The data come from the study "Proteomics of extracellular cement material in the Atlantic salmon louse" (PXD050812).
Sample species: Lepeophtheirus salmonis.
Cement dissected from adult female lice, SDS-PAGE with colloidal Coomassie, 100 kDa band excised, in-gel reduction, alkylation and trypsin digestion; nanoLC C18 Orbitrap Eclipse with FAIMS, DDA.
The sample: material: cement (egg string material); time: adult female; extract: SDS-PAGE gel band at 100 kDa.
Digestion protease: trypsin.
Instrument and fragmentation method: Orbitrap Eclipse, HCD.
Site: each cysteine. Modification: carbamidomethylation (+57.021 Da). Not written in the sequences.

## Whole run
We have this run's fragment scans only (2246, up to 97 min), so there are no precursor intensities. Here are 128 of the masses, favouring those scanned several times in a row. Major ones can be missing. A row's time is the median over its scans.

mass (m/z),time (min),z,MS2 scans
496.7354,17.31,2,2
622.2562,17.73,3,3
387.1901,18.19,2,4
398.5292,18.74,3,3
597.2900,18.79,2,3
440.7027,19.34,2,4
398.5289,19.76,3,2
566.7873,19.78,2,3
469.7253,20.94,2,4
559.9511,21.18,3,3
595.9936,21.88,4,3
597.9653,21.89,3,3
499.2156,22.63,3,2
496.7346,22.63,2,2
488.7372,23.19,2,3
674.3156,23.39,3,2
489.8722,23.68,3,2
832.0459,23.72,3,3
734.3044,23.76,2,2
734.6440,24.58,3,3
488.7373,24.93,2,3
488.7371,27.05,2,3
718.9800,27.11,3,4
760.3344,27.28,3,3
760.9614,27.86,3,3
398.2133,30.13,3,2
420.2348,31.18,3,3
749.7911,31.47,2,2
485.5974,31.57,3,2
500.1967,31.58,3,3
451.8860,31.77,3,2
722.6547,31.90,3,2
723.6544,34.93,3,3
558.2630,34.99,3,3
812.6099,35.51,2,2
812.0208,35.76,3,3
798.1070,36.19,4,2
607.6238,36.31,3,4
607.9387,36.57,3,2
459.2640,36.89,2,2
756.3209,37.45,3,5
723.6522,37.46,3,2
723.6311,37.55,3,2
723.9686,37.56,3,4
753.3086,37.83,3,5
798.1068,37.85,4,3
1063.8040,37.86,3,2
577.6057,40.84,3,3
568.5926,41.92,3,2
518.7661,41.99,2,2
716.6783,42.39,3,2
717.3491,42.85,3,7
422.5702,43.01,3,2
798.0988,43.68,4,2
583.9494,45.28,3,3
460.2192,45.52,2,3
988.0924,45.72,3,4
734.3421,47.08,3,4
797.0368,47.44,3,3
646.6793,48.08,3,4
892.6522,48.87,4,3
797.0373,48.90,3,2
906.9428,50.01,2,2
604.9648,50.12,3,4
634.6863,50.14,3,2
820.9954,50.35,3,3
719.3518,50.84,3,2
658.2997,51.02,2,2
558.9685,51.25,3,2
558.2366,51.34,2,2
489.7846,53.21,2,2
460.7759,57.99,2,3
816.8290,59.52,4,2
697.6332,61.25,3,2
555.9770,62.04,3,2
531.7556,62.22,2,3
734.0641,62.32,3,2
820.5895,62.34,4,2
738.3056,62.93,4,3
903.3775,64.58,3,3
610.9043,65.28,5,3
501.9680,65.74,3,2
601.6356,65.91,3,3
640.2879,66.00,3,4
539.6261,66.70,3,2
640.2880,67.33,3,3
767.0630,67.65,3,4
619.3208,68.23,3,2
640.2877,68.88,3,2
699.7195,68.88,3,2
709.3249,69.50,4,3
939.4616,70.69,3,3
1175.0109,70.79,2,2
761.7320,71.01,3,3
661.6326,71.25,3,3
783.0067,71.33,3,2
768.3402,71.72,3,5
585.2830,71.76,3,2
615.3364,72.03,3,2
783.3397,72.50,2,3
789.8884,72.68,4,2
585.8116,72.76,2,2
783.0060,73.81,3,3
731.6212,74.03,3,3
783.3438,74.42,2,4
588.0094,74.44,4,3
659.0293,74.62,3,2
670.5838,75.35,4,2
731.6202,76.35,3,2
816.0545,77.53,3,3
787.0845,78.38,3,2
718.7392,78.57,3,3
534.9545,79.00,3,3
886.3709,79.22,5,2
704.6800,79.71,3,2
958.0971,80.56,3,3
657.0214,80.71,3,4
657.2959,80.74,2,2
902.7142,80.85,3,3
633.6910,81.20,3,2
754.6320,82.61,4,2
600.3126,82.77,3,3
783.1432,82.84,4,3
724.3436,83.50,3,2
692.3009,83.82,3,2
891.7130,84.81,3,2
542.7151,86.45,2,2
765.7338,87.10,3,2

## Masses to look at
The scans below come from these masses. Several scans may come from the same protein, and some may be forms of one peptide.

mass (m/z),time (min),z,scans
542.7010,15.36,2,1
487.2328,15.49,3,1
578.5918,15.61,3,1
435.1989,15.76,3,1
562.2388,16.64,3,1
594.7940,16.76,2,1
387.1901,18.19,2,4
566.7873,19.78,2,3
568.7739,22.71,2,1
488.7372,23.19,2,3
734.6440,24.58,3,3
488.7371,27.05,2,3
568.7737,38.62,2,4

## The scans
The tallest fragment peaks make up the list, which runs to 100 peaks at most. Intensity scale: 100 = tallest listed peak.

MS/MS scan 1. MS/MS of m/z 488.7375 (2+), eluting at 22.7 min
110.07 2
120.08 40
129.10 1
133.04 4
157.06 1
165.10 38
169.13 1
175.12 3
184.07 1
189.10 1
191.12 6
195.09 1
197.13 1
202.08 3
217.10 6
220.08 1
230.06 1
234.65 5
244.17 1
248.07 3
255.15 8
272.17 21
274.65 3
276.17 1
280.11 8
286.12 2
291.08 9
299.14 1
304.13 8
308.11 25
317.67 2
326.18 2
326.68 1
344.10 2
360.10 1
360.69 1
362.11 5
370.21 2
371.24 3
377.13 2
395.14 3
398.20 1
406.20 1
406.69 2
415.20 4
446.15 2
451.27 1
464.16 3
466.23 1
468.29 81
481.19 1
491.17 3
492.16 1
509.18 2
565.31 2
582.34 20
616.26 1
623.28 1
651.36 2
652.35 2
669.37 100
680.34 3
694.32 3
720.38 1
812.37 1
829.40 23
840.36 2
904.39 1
Interpretation: FCSNPVPR, probability 99%
Fragment matches: 120.08 immonium F | 133.04 immonium C(cam) | 169.13 internal PV-CO | 175.12 y1 | 184.07 internal SN-H2O | 197.13 internal PV | 202.08 internal SN | 220.08 internal CS-CO | 230.06 internal CS-H2O | 234.65 y4^2 | 248.07 internal CS | 255.15 y2-NH3 | 272.17 y2 | 280.11 a2 | 299.14 internal SNP | 308.11 b2 | 326.18 y6-H2O^2 | 326.68 y6-NH3^2 | 344.10 internal CSN-H2O | 362.11 internal CSN | 371.24 y3 | 377.13 b3-H2O | 395.14 b3 | 406.20 y7-H2O^2 | 406.69 y7-NH3^2 | 415.20 y7^2 | 451.27 y4-NH3 | 468.29 y4 | 481.19 a4 | 491.17 b4-H2O | 509.18 b4 | 565.31 y5-NH3 | 582.34 y5 | 651.36 y6-H2O | 652.35 y6-NH3 | 669.37 y6 | 812.37 y7-NH3 | 829.40 y7

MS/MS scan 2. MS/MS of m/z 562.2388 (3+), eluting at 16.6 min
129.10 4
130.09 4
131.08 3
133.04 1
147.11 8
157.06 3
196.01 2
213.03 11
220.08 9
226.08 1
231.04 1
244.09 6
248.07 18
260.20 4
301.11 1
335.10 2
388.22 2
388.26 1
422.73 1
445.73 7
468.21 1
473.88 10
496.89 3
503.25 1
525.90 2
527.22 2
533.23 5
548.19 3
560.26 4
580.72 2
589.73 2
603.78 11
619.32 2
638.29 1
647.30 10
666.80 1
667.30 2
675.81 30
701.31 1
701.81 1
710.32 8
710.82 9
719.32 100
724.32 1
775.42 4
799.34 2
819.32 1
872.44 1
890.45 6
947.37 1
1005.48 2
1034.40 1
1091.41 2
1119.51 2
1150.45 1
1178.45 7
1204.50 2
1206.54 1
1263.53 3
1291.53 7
Interpretation: SCSGSSNDDRACGAIK, probability 99%
Fragment matches: 129.10 y1-H2O | 130.09 y1-NH3 | 133.04 immonium C(cam) | 147.11 y1 | 220.08 a2 | 248.07 b2 | 260.20 y2 | 335.10 b3 | 388.22 y7^2 | 388.26 y4 | 445.73 y8^2 | 503.25 y9^2 | 533.23 y15^3 | 560.26 y10^2 | 603.78 y11^2 | 619.32 y6 | 638.29 y12-H2O^2 | 647.30 y12^2 | 666.80 y13-H2O^2 | 667.30 y13-NH3^2 | 675.81 y13^2 | 710.32 y14-H2O^2 | 710.82 y14-NH3^2 | 719.32 y14^2 | 775.42 y7 | 799.34 y15^2 | 872.44 y8-H2O | 890.45 y8 | 1005.48 y9 | 1119.51 y10

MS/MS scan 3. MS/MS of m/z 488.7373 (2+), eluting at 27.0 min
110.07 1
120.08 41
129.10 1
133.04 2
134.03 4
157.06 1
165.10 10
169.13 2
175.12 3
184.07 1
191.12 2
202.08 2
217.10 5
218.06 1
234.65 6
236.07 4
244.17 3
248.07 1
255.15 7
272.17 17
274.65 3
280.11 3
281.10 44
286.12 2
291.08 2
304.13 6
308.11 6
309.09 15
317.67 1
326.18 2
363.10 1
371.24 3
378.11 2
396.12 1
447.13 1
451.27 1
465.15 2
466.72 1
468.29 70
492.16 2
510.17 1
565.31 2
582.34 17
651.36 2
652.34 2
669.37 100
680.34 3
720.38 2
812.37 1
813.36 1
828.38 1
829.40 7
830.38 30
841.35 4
Same precursor as scan 1, but 4 min later. The peaks in common include that scan's y1, y2, y3, y4, y4^2, y5, y6 and y7.
Interpretation: FCSNPVPR, probability 99%
Fragment matches: 120.08 immonium F | 133.04 immonium C(cam) | 175.12 y1 | 184.07 internal SN-H2O | 202.08 internal SN | 234.65 y4^2 | 248.07 internal CS | 255.15 y2-NH3 | 272.17 y2 | 280.11 a2 | 308.11 b2 | 326.18 y6-H2O^2 | 371.24 y3 | 451.27 y4-NH3 | 468.29 y4 | 492.16 b4-NH3 | 565.31 y5-NH3 | 582.34 y5 | 651.36 y6-H2O | 652.34 y6-NH3 | 669.37 y6 | 812.37 y7-NH3 | 829.40 y7

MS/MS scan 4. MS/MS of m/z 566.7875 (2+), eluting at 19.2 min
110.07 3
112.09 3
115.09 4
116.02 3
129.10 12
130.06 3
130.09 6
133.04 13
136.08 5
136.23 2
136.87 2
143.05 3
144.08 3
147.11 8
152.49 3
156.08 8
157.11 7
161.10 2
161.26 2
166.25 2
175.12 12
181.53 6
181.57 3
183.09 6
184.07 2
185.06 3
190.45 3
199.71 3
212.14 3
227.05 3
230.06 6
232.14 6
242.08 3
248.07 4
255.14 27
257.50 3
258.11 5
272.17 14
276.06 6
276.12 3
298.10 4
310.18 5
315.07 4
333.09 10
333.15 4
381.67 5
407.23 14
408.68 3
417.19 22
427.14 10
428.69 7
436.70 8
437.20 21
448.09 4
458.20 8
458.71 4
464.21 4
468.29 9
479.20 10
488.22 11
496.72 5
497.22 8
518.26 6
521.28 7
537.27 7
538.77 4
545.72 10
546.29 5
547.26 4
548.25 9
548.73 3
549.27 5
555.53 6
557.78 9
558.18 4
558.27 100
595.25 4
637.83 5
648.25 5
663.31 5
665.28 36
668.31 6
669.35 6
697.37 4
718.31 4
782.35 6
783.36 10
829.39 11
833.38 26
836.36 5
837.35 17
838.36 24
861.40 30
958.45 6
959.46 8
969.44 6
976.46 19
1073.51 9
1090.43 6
Against scan 1, the neutral mass is about 156.10 Da heavier. Recurring here: that scan's y1, y2, y4 and y7. Moved by the same mass: that scan's b2 to 464.21 (b3 here), b4 to 665.28 (b5 here).
Interpretation: RFCSNPVPR, probability 99%
Fragment matches: 112.09 immonium R-NH3 | 133.04 immonium C(cam) | 157.11 y1-H2O | 175.12 y1 | 255.14 y2-NH3 | 272.17 y2 | 276.12 b4^2 | 333.15 b5^2 | 381.67 b6^2 | 464.21 b3 | 468.29 y4 | 557.78 parent-H2O^2 | 558.27 parent-NH3^2 | 648.25 b5-NH3 | 665.28 b5 | 829.39 y7 | 861.40 b7 | 958.45 b8 | 959.46 b8 iso1 | 976.46 y8

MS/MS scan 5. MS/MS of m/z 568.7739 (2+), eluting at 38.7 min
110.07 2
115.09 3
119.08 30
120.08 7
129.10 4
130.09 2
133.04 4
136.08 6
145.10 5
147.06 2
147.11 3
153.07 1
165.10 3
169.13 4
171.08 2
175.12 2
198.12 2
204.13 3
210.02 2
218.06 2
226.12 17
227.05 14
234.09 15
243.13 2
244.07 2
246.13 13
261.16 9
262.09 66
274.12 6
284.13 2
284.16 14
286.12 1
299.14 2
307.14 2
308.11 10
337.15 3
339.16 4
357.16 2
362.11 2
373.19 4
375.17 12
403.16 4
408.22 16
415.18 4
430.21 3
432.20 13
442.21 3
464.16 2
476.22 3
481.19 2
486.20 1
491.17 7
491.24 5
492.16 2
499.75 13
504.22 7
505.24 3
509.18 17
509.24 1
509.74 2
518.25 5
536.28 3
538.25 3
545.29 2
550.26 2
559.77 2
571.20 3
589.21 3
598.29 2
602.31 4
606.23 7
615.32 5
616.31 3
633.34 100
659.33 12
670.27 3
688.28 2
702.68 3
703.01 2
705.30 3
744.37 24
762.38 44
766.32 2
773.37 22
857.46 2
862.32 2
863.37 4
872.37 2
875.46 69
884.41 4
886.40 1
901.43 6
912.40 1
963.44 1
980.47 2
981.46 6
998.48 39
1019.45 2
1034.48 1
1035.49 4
Interpretation: TCIEPQFGGK, probability 99%
Fragment matches: 120.08 immonium F | 129.10 y1-H2O | 130.09 y1-NH3 | 133.04 immonium C(cam) | 147.11 y1 | 198.12 internal PQ-CO | 204.13 y2 | 226.12 internal PQ | 234.09 a2 | 243.13 internal IE | 244.07 b2-H2O | 246.13 internal CI-CO | 261.16 y3 | 262.09 b2 | 274.12 internal CI | 357.16 b3-H2O | 373.19 internal PQF | 375.17 b3 | 403.16 internal CIE | 408.22 y4 | 430.21 internal PQFG | 476.22 a4 | 486.20 b4-H2O | 504.22 b4 | 509.24 y9-H2O^2 | 509.74 y9-H2O^2 iso1 | 518.25 y9^2 | 536.28 y5 | 559.77 parent-H2O^2 | 616.31 y6-NH3 | 633.34 y6 | 744.37 y7-H2O | 762.38 y7 | 857.46 y8-H2O | 875.46 y8 | 1035.49 y9
Further peaks fit a co-eluting peptide: FCSNPVPQNGGLPCR (3+), giving 175.12 y1 | 308.11 b2 | 432.20 y3 | 509.18 b4 | 545.29 y4 | 602.31 y5 | 606.23 b5 | 659.33 y6 | 705.30 b6 | 773.37 y7 | 901.43 y8 | 998.48 y9

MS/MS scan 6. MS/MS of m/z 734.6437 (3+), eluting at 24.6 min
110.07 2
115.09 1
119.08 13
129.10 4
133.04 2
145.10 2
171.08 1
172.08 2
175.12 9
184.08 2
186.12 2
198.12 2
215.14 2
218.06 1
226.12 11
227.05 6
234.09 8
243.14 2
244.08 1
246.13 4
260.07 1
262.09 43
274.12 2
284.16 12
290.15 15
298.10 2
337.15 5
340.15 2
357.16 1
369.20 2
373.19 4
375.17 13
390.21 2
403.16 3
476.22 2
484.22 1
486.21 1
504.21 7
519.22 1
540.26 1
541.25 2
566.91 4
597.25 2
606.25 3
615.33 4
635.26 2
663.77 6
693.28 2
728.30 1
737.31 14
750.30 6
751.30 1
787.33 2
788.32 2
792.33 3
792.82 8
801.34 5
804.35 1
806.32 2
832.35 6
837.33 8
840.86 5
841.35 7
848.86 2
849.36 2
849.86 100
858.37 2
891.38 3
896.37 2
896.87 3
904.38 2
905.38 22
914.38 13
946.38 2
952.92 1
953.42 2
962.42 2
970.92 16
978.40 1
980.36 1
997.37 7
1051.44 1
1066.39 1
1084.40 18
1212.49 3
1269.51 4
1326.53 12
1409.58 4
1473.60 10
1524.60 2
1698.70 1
Compared with scan 5, this peptide measures about 1065.38 Da heavier. Shared peaks include scan 5's b2, b3 and b4. Moved by the same mass: that scan's y1 to 1212.49 (y11 here), y2 to 1269.51 (y12 here), y3 to 1326.53 (y13 here), y4 to 1473.60 (y14 here), y6 to 1698.70 (y16 here).
Interpretation: TCIEPQFGGKSCSGSSNDDR, probability 99%
Fragment matches: 133.04 immonium C(cam) | 175.12 y1 | 186.12 internal GK | 198.12 internal PQ-CO | 215.14 internal IE-CO | 226.12 internal PQ | 234.09 a2 | 243.14 internal IE | 244.08 b2-H2O | 262.09 b2 | 290.15 y2 | 357.16 b3-H2O | 373.19 internal PQF | 375.17 b3 | 390.21 internal FGGK | 403.16 internal CIE | 476.22 a4 | 486.21 b4-H2O | 504.21 b4 | 519.22 y4 | 606.25 y5 | 615.33 internal PQFGGK | 635.26 y12^2 | 663.77 y13^2 | 693.28 y6 | 728.30 y14-H2O^2 | 737.31 y14^2 | 750.30 y7 | 792.33 y15-H2O^2 | 792.82 y15-NH3^2 | 801.34 y15^2 | 837.33 y8 | 840.86 y16-H2O^2 | 841.35 y16-NH3^2 | 849.86 y16^2 | 905.38 y17-H2O^2 | 914.38 y17^2 | 962.42 y18-NH3^2 | 970.92 y18^2 | 997.37 y9 | 1066.39 y10-H2O | 1084.40 y10 | 1212.49 y11 | 1269.51 y12 | 1326.53 y13 | 1473.60 y14 | 1698.70 y16

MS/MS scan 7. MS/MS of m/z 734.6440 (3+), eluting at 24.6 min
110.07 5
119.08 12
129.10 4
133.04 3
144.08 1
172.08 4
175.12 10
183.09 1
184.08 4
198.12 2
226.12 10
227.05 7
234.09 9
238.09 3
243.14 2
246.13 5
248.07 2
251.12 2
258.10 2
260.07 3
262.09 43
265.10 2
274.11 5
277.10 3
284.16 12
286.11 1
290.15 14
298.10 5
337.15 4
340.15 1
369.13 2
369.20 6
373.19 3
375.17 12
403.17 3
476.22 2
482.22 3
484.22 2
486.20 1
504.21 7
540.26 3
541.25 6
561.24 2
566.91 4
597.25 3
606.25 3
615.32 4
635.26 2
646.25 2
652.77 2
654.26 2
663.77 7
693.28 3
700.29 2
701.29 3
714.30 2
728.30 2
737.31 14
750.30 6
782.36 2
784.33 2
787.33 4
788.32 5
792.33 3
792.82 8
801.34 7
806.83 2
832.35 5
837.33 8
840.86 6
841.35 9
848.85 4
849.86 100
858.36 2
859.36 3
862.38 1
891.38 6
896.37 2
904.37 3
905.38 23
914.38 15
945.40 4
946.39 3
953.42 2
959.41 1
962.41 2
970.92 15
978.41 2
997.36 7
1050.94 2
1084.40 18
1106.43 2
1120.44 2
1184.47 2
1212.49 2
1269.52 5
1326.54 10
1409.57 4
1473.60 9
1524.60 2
The same precursor as scan 6 and at about the same time. The peaks in common include scan 6's y13, y13^2, y14, y14^2, y15^2, y16^2, y17^2 and y18^2.
Interpretation: TCIEPQFGGKSCSGSSNDDR, probability 99%
Fragment matches: 133.04 immonium C(cam) | 175.12 y1 | 198.12 internal PQ-CO | 226.12 internal PQ | 234.09 a2 | 243.14 internal IE | 248.07 internal SC | 262.09 b2 | 290.15 y2 | 373.19 internal PQF | 375.17 b3 | 403.17 internal CIE | 476.22 a4 | 486.20 b4-H2O | 504.21 b4 | 606.25 y5 | 615.32 internal PQFGGK | 635.26 y12^2 | 663.77 y13^2 | 693.28 y6 | 728.30 y14-H2O^2 | 737.31 y14^2 | 750.30 y7 | 792.33 y15-H2O^2 | 792.82 y15-NH3^2 | 801.34 y15^2 | 837.33 y8 | 840.86 y16-H2O^2 | 841.35 y16-NH3^2 | 849.86 y16^2 | 905.38 y17-H2O^2 | 914.38 y17^2 | 962.41 y18-NH3^2 | 970.92 y18^2 | 997.36 y9 | 1050.94 y19^2 | 1084.40 y10 | 1212.49 y11 | 1269.52 y12 | 1326.54 y13 | 1473.60 y14

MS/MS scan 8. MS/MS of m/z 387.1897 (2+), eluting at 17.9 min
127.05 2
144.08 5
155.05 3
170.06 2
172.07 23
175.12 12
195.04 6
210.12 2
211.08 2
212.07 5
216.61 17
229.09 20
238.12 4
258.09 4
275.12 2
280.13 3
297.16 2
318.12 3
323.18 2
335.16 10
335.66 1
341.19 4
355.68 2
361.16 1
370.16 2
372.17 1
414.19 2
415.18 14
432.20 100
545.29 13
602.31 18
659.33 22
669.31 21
Interpretation: NGGLPCR, probability 99%
Fragment matches: 144.08 a2 | 155.05 b2-NH3 | 172.07 b2 | 175.12 y1 | 211.08 b3-H2O | 212.07 b3-NH3 | 229.09 b3 | 258.09 internal PC | 318.12 y2-NH3 | 414.19 y3-H2O | 415.18 y3-NH3 | 432.20 y3 | 545.29 y4 | 602.31 y5 | 659.33 y6

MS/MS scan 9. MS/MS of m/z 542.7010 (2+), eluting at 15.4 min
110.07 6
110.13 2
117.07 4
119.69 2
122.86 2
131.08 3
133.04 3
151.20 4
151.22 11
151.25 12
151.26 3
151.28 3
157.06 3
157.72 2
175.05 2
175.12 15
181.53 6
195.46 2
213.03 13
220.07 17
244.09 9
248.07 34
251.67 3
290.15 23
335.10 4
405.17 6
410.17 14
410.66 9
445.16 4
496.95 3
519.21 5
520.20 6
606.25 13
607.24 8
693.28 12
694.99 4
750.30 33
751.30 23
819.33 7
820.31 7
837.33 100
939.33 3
Relative to scan 2, the neutral mass is about 600.31 Da lighter. Recurring here: scan 2's b2 and b3. Moved by the same mass: scan 2's y7 to 175.12 (y1 here), y8 to 290.15 (y2 here), y9 to 405.17 (y3 here), y10 to 519.21 (y4 here).
Interpretation: SCSGSSNDDR, probability 99%
Fragment matches: 133.04 immonium C(cam) | 175.12 y1 | 220.07 a2 | 248.07 b2 | 290.15 y2 | 335.10 b3 | 405.17 y3 | 410.17 y8-H2O^2 | 519.21 y4 | 606.25 y5 | 693.28 y6 | 750.30 y7 | 819.33 y8-H2O | 820.31 y8-NH3 | 837.33 y8

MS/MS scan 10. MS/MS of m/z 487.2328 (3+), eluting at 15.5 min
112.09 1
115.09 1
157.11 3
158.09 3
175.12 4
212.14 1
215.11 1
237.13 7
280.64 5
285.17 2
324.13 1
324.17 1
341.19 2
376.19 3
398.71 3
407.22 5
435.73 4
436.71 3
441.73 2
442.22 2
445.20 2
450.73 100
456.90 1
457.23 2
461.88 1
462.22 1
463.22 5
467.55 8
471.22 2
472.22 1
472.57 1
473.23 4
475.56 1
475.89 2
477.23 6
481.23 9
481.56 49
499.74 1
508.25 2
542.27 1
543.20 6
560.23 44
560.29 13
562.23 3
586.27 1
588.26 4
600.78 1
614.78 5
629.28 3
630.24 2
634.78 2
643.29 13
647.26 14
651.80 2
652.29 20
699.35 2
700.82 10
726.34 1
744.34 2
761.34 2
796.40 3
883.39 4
Interpretation: RQCDSPRPSSGGR, probability 99%
Fragment matches: 112.09 immonium R-NH3 | 157.11 y1-H2O | 158.09 y1-NH3 | 175.12 y1 | 215.11 y2-NH3 | 280.64 y6^2 | 285.17 b2 | 324.13 b5^2 | 341.19 internal SPR | 376.19 y4 | 398.71 y8-NH3^2 | 407.22 y8^2 | 441.73 y9-H2O^2 | 442.22 y9-NH3^2 | 445.20 b3 | 450.73 y9^2 | 463.22 y5 | 481.23 parent-H2O^3 | 481.56 parent-NH3^3 | 499.74 y10-NH3^2 | 508.25 y10^2 | 542.27 y6-H2O | 543.20 b4-NH3 | 560.23 b4 | 586.27 b10^2 | 588.26 y11^2 | 614.78 b11^2 | 630.24 b5-NH3 | 634.78 b12-NH3^2 | 643.29 b12^2 | 647.26 b5 | 652.29 y12^2 | 699.35 y7-NH3 | 796.40 y8-NH3 | 883.39 b7-NH3

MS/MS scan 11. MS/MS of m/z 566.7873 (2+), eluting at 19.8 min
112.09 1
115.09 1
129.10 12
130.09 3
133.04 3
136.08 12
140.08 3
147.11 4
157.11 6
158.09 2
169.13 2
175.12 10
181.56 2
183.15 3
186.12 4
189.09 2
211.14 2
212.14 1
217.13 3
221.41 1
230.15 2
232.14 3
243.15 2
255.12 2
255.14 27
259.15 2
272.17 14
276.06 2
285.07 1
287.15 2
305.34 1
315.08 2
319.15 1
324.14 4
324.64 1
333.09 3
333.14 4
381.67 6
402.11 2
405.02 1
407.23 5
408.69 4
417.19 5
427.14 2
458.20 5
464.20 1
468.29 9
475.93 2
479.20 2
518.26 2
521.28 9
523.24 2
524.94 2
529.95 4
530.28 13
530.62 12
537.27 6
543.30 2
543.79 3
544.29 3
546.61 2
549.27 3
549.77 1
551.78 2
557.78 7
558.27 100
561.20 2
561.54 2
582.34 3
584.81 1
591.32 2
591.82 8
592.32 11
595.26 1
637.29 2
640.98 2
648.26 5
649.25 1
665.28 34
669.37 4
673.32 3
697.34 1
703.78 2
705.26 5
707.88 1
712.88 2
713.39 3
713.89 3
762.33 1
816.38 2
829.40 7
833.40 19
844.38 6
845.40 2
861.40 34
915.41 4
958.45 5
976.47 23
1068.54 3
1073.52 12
Same precursor as scan 4. The peaks in common include that scan's b6^2, b7, b8, y1, y2, y4, y7 and y8.
Interpretation: RFCSNPVPR, probability 99%
Fragment matches: 112.09 immonium R-NH3 | 133.04 immonium C(cam) | 157.11 y1-H2O | 158.09 y1-NH3 | 175.12 y1 | 255.14 y2-NH3 | 272.17 y2 | 324.14 b5-H2O^2 | 324.64 b5-NH3^2 | 333.14 b5^2 | 381.67 b6^2 | 464.20 b3 | 468.29 y4 | 557.78 parent-H2O^2 | 558.27 parent-NH3^2 | 582.34 y5 | 648.26 b5-NH3 | 665.28 b5 | 669.37 y6 | 762.33 b6 | 829.40 y7 | 844.38 b7-NH3 | 861.40 b7 | 958.45 b8 | 976.47 y8

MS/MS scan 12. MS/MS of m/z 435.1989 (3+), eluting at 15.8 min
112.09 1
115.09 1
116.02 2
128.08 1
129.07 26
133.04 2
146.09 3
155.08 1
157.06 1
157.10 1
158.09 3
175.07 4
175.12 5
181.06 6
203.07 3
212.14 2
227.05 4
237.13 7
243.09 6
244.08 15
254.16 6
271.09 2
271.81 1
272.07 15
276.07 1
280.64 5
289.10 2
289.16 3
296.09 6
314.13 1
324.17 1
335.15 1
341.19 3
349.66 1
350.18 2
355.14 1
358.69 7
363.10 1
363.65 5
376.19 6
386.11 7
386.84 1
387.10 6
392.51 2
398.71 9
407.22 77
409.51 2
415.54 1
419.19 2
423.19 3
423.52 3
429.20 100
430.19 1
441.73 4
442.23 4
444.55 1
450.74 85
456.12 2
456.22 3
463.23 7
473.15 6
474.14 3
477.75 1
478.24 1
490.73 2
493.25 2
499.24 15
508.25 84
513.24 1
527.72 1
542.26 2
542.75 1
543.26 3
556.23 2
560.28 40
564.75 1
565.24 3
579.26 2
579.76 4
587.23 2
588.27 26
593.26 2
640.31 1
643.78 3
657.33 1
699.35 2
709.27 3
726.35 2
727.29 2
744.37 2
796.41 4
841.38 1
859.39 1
Compared with scan 10, this peptide measures about 156.10 Da lighter. The peaks in common include that scan's y1, y4, y5, y6^2, y8^2, y9^2, y10^2 and y11^2. Moved by the same mass, divided by the ion's charge: that scan's b3 to 289.10 (b2 here), b12^2 to 565.24 (b11^2 here).
Interpretation: QCDSPRPSSGGR, probability 99%
Fragment matches: 112.09 immonium R-NH3 | 133.04 immonium C(cam) | 157.06 internal SS-H2O | 158.09 y1-NH3 | 175.07 internal SS | 175.12 y1 | 203.07 internal DS | 254.16 internal PR | 271.09 b2-H2O | 272.07 b2-NH3 | 276.07 internal CD | 280.64 y6^2 | 289.10 b2 | 289.16 y3 | 341.19 internal SPR | 350.18 y7-NH3^2 | 358.69 y7^2 | 363.10 internal CDS | 363.65 b6-H2O^2 | 376.19 y4 | 386.11 b3-H2O | 387.10 b3-NH3 | 392.51 y11^3 | 398.71 y8-NH3^2 | 407.22 y8^2 | 429.20 parent-H2O^3 | 441.73 y9-H2O^2 | 442.23 y9-NH3^2 | 450.74 y9^2 | 456.22 internal DSPR | 463.23 y5 | 473.15 b4-H2O | 499.24 y10-H2O^2 | 508.25 y10^2 | 527.72 b10-H2O^2 | 542.26 y6-H2O | 543.26 y6-NH3 | 556.23 b11-H2O^2 | 560.28 y6 | 565.24 b11^2 | 579.26 y11-H2O^2 | 579.76 y11-NH3^2 | 588.27 y11^2 | 699.35 y7-NH3 | 796.41 y8-NH3

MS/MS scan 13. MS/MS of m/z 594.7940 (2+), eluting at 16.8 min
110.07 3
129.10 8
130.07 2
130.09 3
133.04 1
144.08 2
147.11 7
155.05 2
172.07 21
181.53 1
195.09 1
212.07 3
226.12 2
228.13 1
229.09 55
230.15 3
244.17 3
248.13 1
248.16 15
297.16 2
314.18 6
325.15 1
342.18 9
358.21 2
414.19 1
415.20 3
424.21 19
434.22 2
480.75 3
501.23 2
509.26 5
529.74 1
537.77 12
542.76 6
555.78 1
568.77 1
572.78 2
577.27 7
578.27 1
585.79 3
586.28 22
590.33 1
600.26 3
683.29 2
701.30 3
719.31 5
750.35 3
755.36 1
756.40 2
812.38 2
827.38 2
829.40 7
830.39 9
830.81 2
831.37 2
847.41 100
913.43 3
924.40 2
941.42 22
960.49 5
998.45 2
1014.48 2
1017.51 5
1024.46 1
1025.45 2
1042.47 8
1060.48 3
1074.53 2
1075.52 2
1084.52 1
Against scan 8, this peptide measures about 415.21 Da heavier. The peaks in common include that scan's b2 and b3. Shifted by that mass: scan 8's y1 to 590.33 (y5 here), y3 to 847.41 (y7 here), y4 to 960.49 (y8 here), y5 to 1017.51 (y9 here), y6 to 1074.53 (y10 here).
Interpretation: NGGLPCRGETK, probability 99%
Fragment matches: 129.10 y1-H2O | 130.09 y1-NH3 | 133.04 immonium C(cam) | 144.08 a2 | 147.11 y1 | 155.05 b2-NH3 | 172.07 b2 | 212.07 b3-NH3 | 228.13 internal GGL | 229.09 b3 | 230.15 y2-H2O | 248.16 y2 | 314.18 a4 | 325.15 b4-NH3 | 342.18 b4 | 414.19 internal PCR | 415.20 y7-H2O^2 | 424.21 y7^2 | 434.22 y4 | 480.75 y8^2 | 509.26 y9^2 | 537.77 y10^2 | 585.79 parent-H2O^2 | 586.28 parent-NH3^2 | 590.33 y5 | 600.26 internal PCRGE | 701.30 internal PCRGET | 750.35 y6 | 755.36 b7 | 812.38 b8 | 829.40 y7-H2O | 830.39 y7-NH3 | 847.41 y7 | 913.43 a9 | 924.40 b9-NH3 | 941.42 b9 | 960.49 y8 | 1014.48 a10 | 1017.51 y9 | 1024.46 b10-H2O | 1025.45 b10-NH3 | 1042.47 b10 | 1074.53 y10

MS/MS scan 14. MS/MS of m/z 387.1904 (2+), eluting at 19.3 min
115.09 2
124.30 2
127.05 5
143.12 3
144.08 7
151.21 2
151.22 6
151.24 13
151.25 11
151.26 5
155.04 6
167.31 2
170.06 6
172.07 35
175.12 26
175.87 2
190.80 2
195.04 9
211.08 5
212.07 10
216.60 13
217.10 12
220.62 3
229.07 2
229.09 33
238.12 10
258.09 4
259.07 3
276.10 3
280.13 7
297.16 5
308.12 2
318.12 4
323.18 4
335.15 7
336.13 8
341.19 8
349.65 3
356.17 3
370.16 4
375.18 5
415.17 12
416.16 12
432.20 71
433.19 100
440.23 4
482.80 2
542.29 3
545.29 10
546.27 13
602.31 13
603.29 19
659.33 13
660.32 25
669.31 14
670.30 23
Same precursor as scan 8. Shared peaks include scan 8's b2, b3, y1, y3, y4, y5 and y6.
Interpretation: NGGLPCR, probability 99%
Fragment matches: 144.08 a2 | 155.04 b2-NH3 | 172.07 b2 | 175.12 y1 | 211.08 b3-H2O | 212.07 b3-NH3 | 229.09 b3 | 318.12 y2-NH3 | 335.15 y2 | 415.17 y3-NH3 | 432.20 y3 | 545.29 y4 | 602.31 y5 | 659.33 y6

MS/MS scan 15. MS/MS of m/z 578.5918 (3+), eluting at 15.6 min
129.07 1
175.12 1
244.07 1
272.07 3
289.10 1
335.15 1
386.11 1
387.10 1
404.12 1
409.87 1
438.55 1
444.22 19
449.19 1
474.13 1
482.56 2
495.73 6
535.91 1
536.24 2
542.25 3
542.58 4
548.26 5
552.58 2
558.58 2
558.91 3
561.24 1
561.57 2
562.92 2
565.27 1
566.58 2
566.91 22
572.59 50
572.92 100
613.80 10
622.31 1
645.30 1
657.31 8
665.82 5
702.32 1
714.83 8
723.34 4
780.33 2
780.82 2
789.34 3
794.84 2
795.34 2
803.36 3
Against scan 12, the neutral mass is about 430.18 Da heavier. Recurring here: scan 12's b2 and y1. Shifted by that mass, divided by the ion's charge: scan 12's b11^2 to 780.33 (b14^2 here), y6^2 to 495.73 (y9^2 here), y8^2 to 622.31 (y11^2 here), y9^2 to 665.82 (y12^2 here), y10^2 to 723.34 (y13^2 here).
Interpretation: QCDSPRPSSGGRNCR, probability 99%
Fragment matches: 175.12 y1 | 272.07 b2-NH3 | 289.10 b2 | 335.15 y2 | 386.11 b3-H2O | 387.10 b3-NH3 | 404.12 b3 | 444.22 y12^3 | 449.19 y3 | 474.13 b4-NH3 | 482.56 y13^3 | 495.73 y9^2 | 535.91 y14^3 | 536.24 y14^3 iso1 | 565.27 y10-NH3^2 | 572.59 parent-H2O^3 | 572.92 parent-NH3^3 | 613.80 y11-NH3^2 | 622.31 y11^2 | 657.31 y12-NH3^2 | 665.82 y12^2 | 714.83 y13-NH3^2 | 723.34 y13^2 | 780.33 b14^2 | 780.82 b14^2 iso1 | 794.84 y14-NH3^2 | 795.34 y14-NH3^2 iso1 | 803.36 y14^2

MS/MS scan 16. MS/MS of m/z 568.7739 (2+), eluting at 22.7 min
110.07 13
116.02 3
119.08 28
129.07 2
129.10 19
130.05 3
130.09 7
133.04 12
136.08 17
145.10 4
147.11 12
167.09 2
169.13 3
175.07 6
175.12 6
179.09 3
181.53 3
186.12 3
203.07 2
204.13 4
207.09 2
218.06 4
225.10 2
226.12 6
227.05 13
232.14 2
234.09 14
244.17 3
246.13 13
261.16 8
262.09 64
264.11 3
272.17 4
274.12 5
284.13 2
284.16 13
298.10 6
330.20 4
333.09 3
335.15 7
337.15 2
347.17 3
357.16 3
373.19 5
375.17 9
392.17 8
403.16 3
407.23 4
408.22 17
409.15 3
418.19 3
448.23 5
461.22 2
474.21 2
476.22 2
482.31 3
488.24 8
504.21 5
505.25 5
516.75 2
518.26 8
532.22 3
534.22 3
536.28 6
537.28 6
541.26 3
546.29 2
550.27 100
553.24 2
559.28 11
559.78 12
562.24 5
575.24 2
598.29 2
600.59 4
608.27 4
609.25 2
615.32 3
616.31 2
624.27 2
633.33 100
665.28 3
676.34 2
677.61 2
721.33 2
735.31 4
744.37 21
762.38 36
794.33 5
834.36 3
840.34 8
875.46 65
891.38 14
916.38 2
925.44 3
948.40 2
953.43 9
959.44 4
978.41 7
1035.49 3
Same precursor as scan 5, but 16 min earlier. The peaks in common include scan 5's y2, y3, y4, y5, y6, y7, y8 and y9.
Interpretation: TCIEPQFGGK, probability 99%
Fragment matches: 129.10 y1-H2O | 130.09 y1-NH3 | 133.04 immonium C(cam) | 147.11 y1 | 186.12 y2-H2O | 204.13 y2 | 226.12 internal PQ | 234.09 a2 | 246.13 internal CI-CO | 261.16 y3 | 262.09 b2 | 274.12 internal CI | 357.16 b3-H2O | 373.19 internal PQF | 375.17 b3 | 403.16 internal CIE | 408.22 y4 | 476.22 a4 | 504.21 b4 | 536.28 y5 | 616.31 y6-NH3 | 633.33 y6 | 744.37 y7-H2O | 762.38 y7 | 875.46 y8 | 916.38 b8-NH3 | 1035.49 y9

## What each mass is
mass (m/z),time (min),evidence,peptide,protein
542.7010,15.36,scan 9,SCSGSSNDDR,Female cement gland secreted 1 (A0A649ZUQ4)
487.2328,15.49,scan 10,RQCDSPRPSSGGR,Female cement gland secreted 1 (A0A649ZUQ4)
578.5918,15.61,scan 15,QCDSPRPSSGGRNCR,Female cement gland secreted 1 (A0A649ZUQ4)
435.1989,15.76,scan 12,QCDSPRPSSGGR,Female cement gland secreted 1 (A0A649ZUQ4)
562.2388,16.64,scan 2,SCSGSSNDDRACGAIK,Female cement gland secreted 1 (A0A649ZUQ4)
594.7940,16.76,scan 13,NGGLPCRGETK,Female cement gland secreted 1 (A0A649ZUQ4)
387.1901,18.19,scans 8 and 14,NGGLPCR,Female cement gland secreted 1 (A0A649ZUQ4)
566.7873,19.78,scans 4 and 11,RFCSNPVPR,Female cement gland secreted 1 (A0A649ZUQ4)
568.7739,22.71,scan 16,TCIEPQFGGK,Female cement gland secreted 1 (A0A649ZUQ4)
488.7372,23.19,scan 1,FCSNPVPR,Female cement gland secreted 1 (A0A649ZUQ4)
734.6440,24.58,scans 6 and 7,TCIEPQFGGKSCSGSSNDDR,Female cement gland secreted 1 (A0A649ZUQ4)
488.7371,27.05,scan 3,FCSNPVPR,Female cement gland secreted 1 (A0A649ZUQ4)
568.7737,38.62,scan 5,TCIEPQFGGK,Female cement gland secreted 1 (A0A649ZUQ4)

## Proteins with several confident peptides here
- Scans 1, 2, 3, 4, 5, 6, 7, 8, 9, 10, 11, 12, 13, 14, 15 and 16: 11 peptides of Female cement gland secreted 1 (LSAA_1793, A0A649ZUQ4). These scans cover residues 573-598, 732-747 and 851-870 of its 896 residues.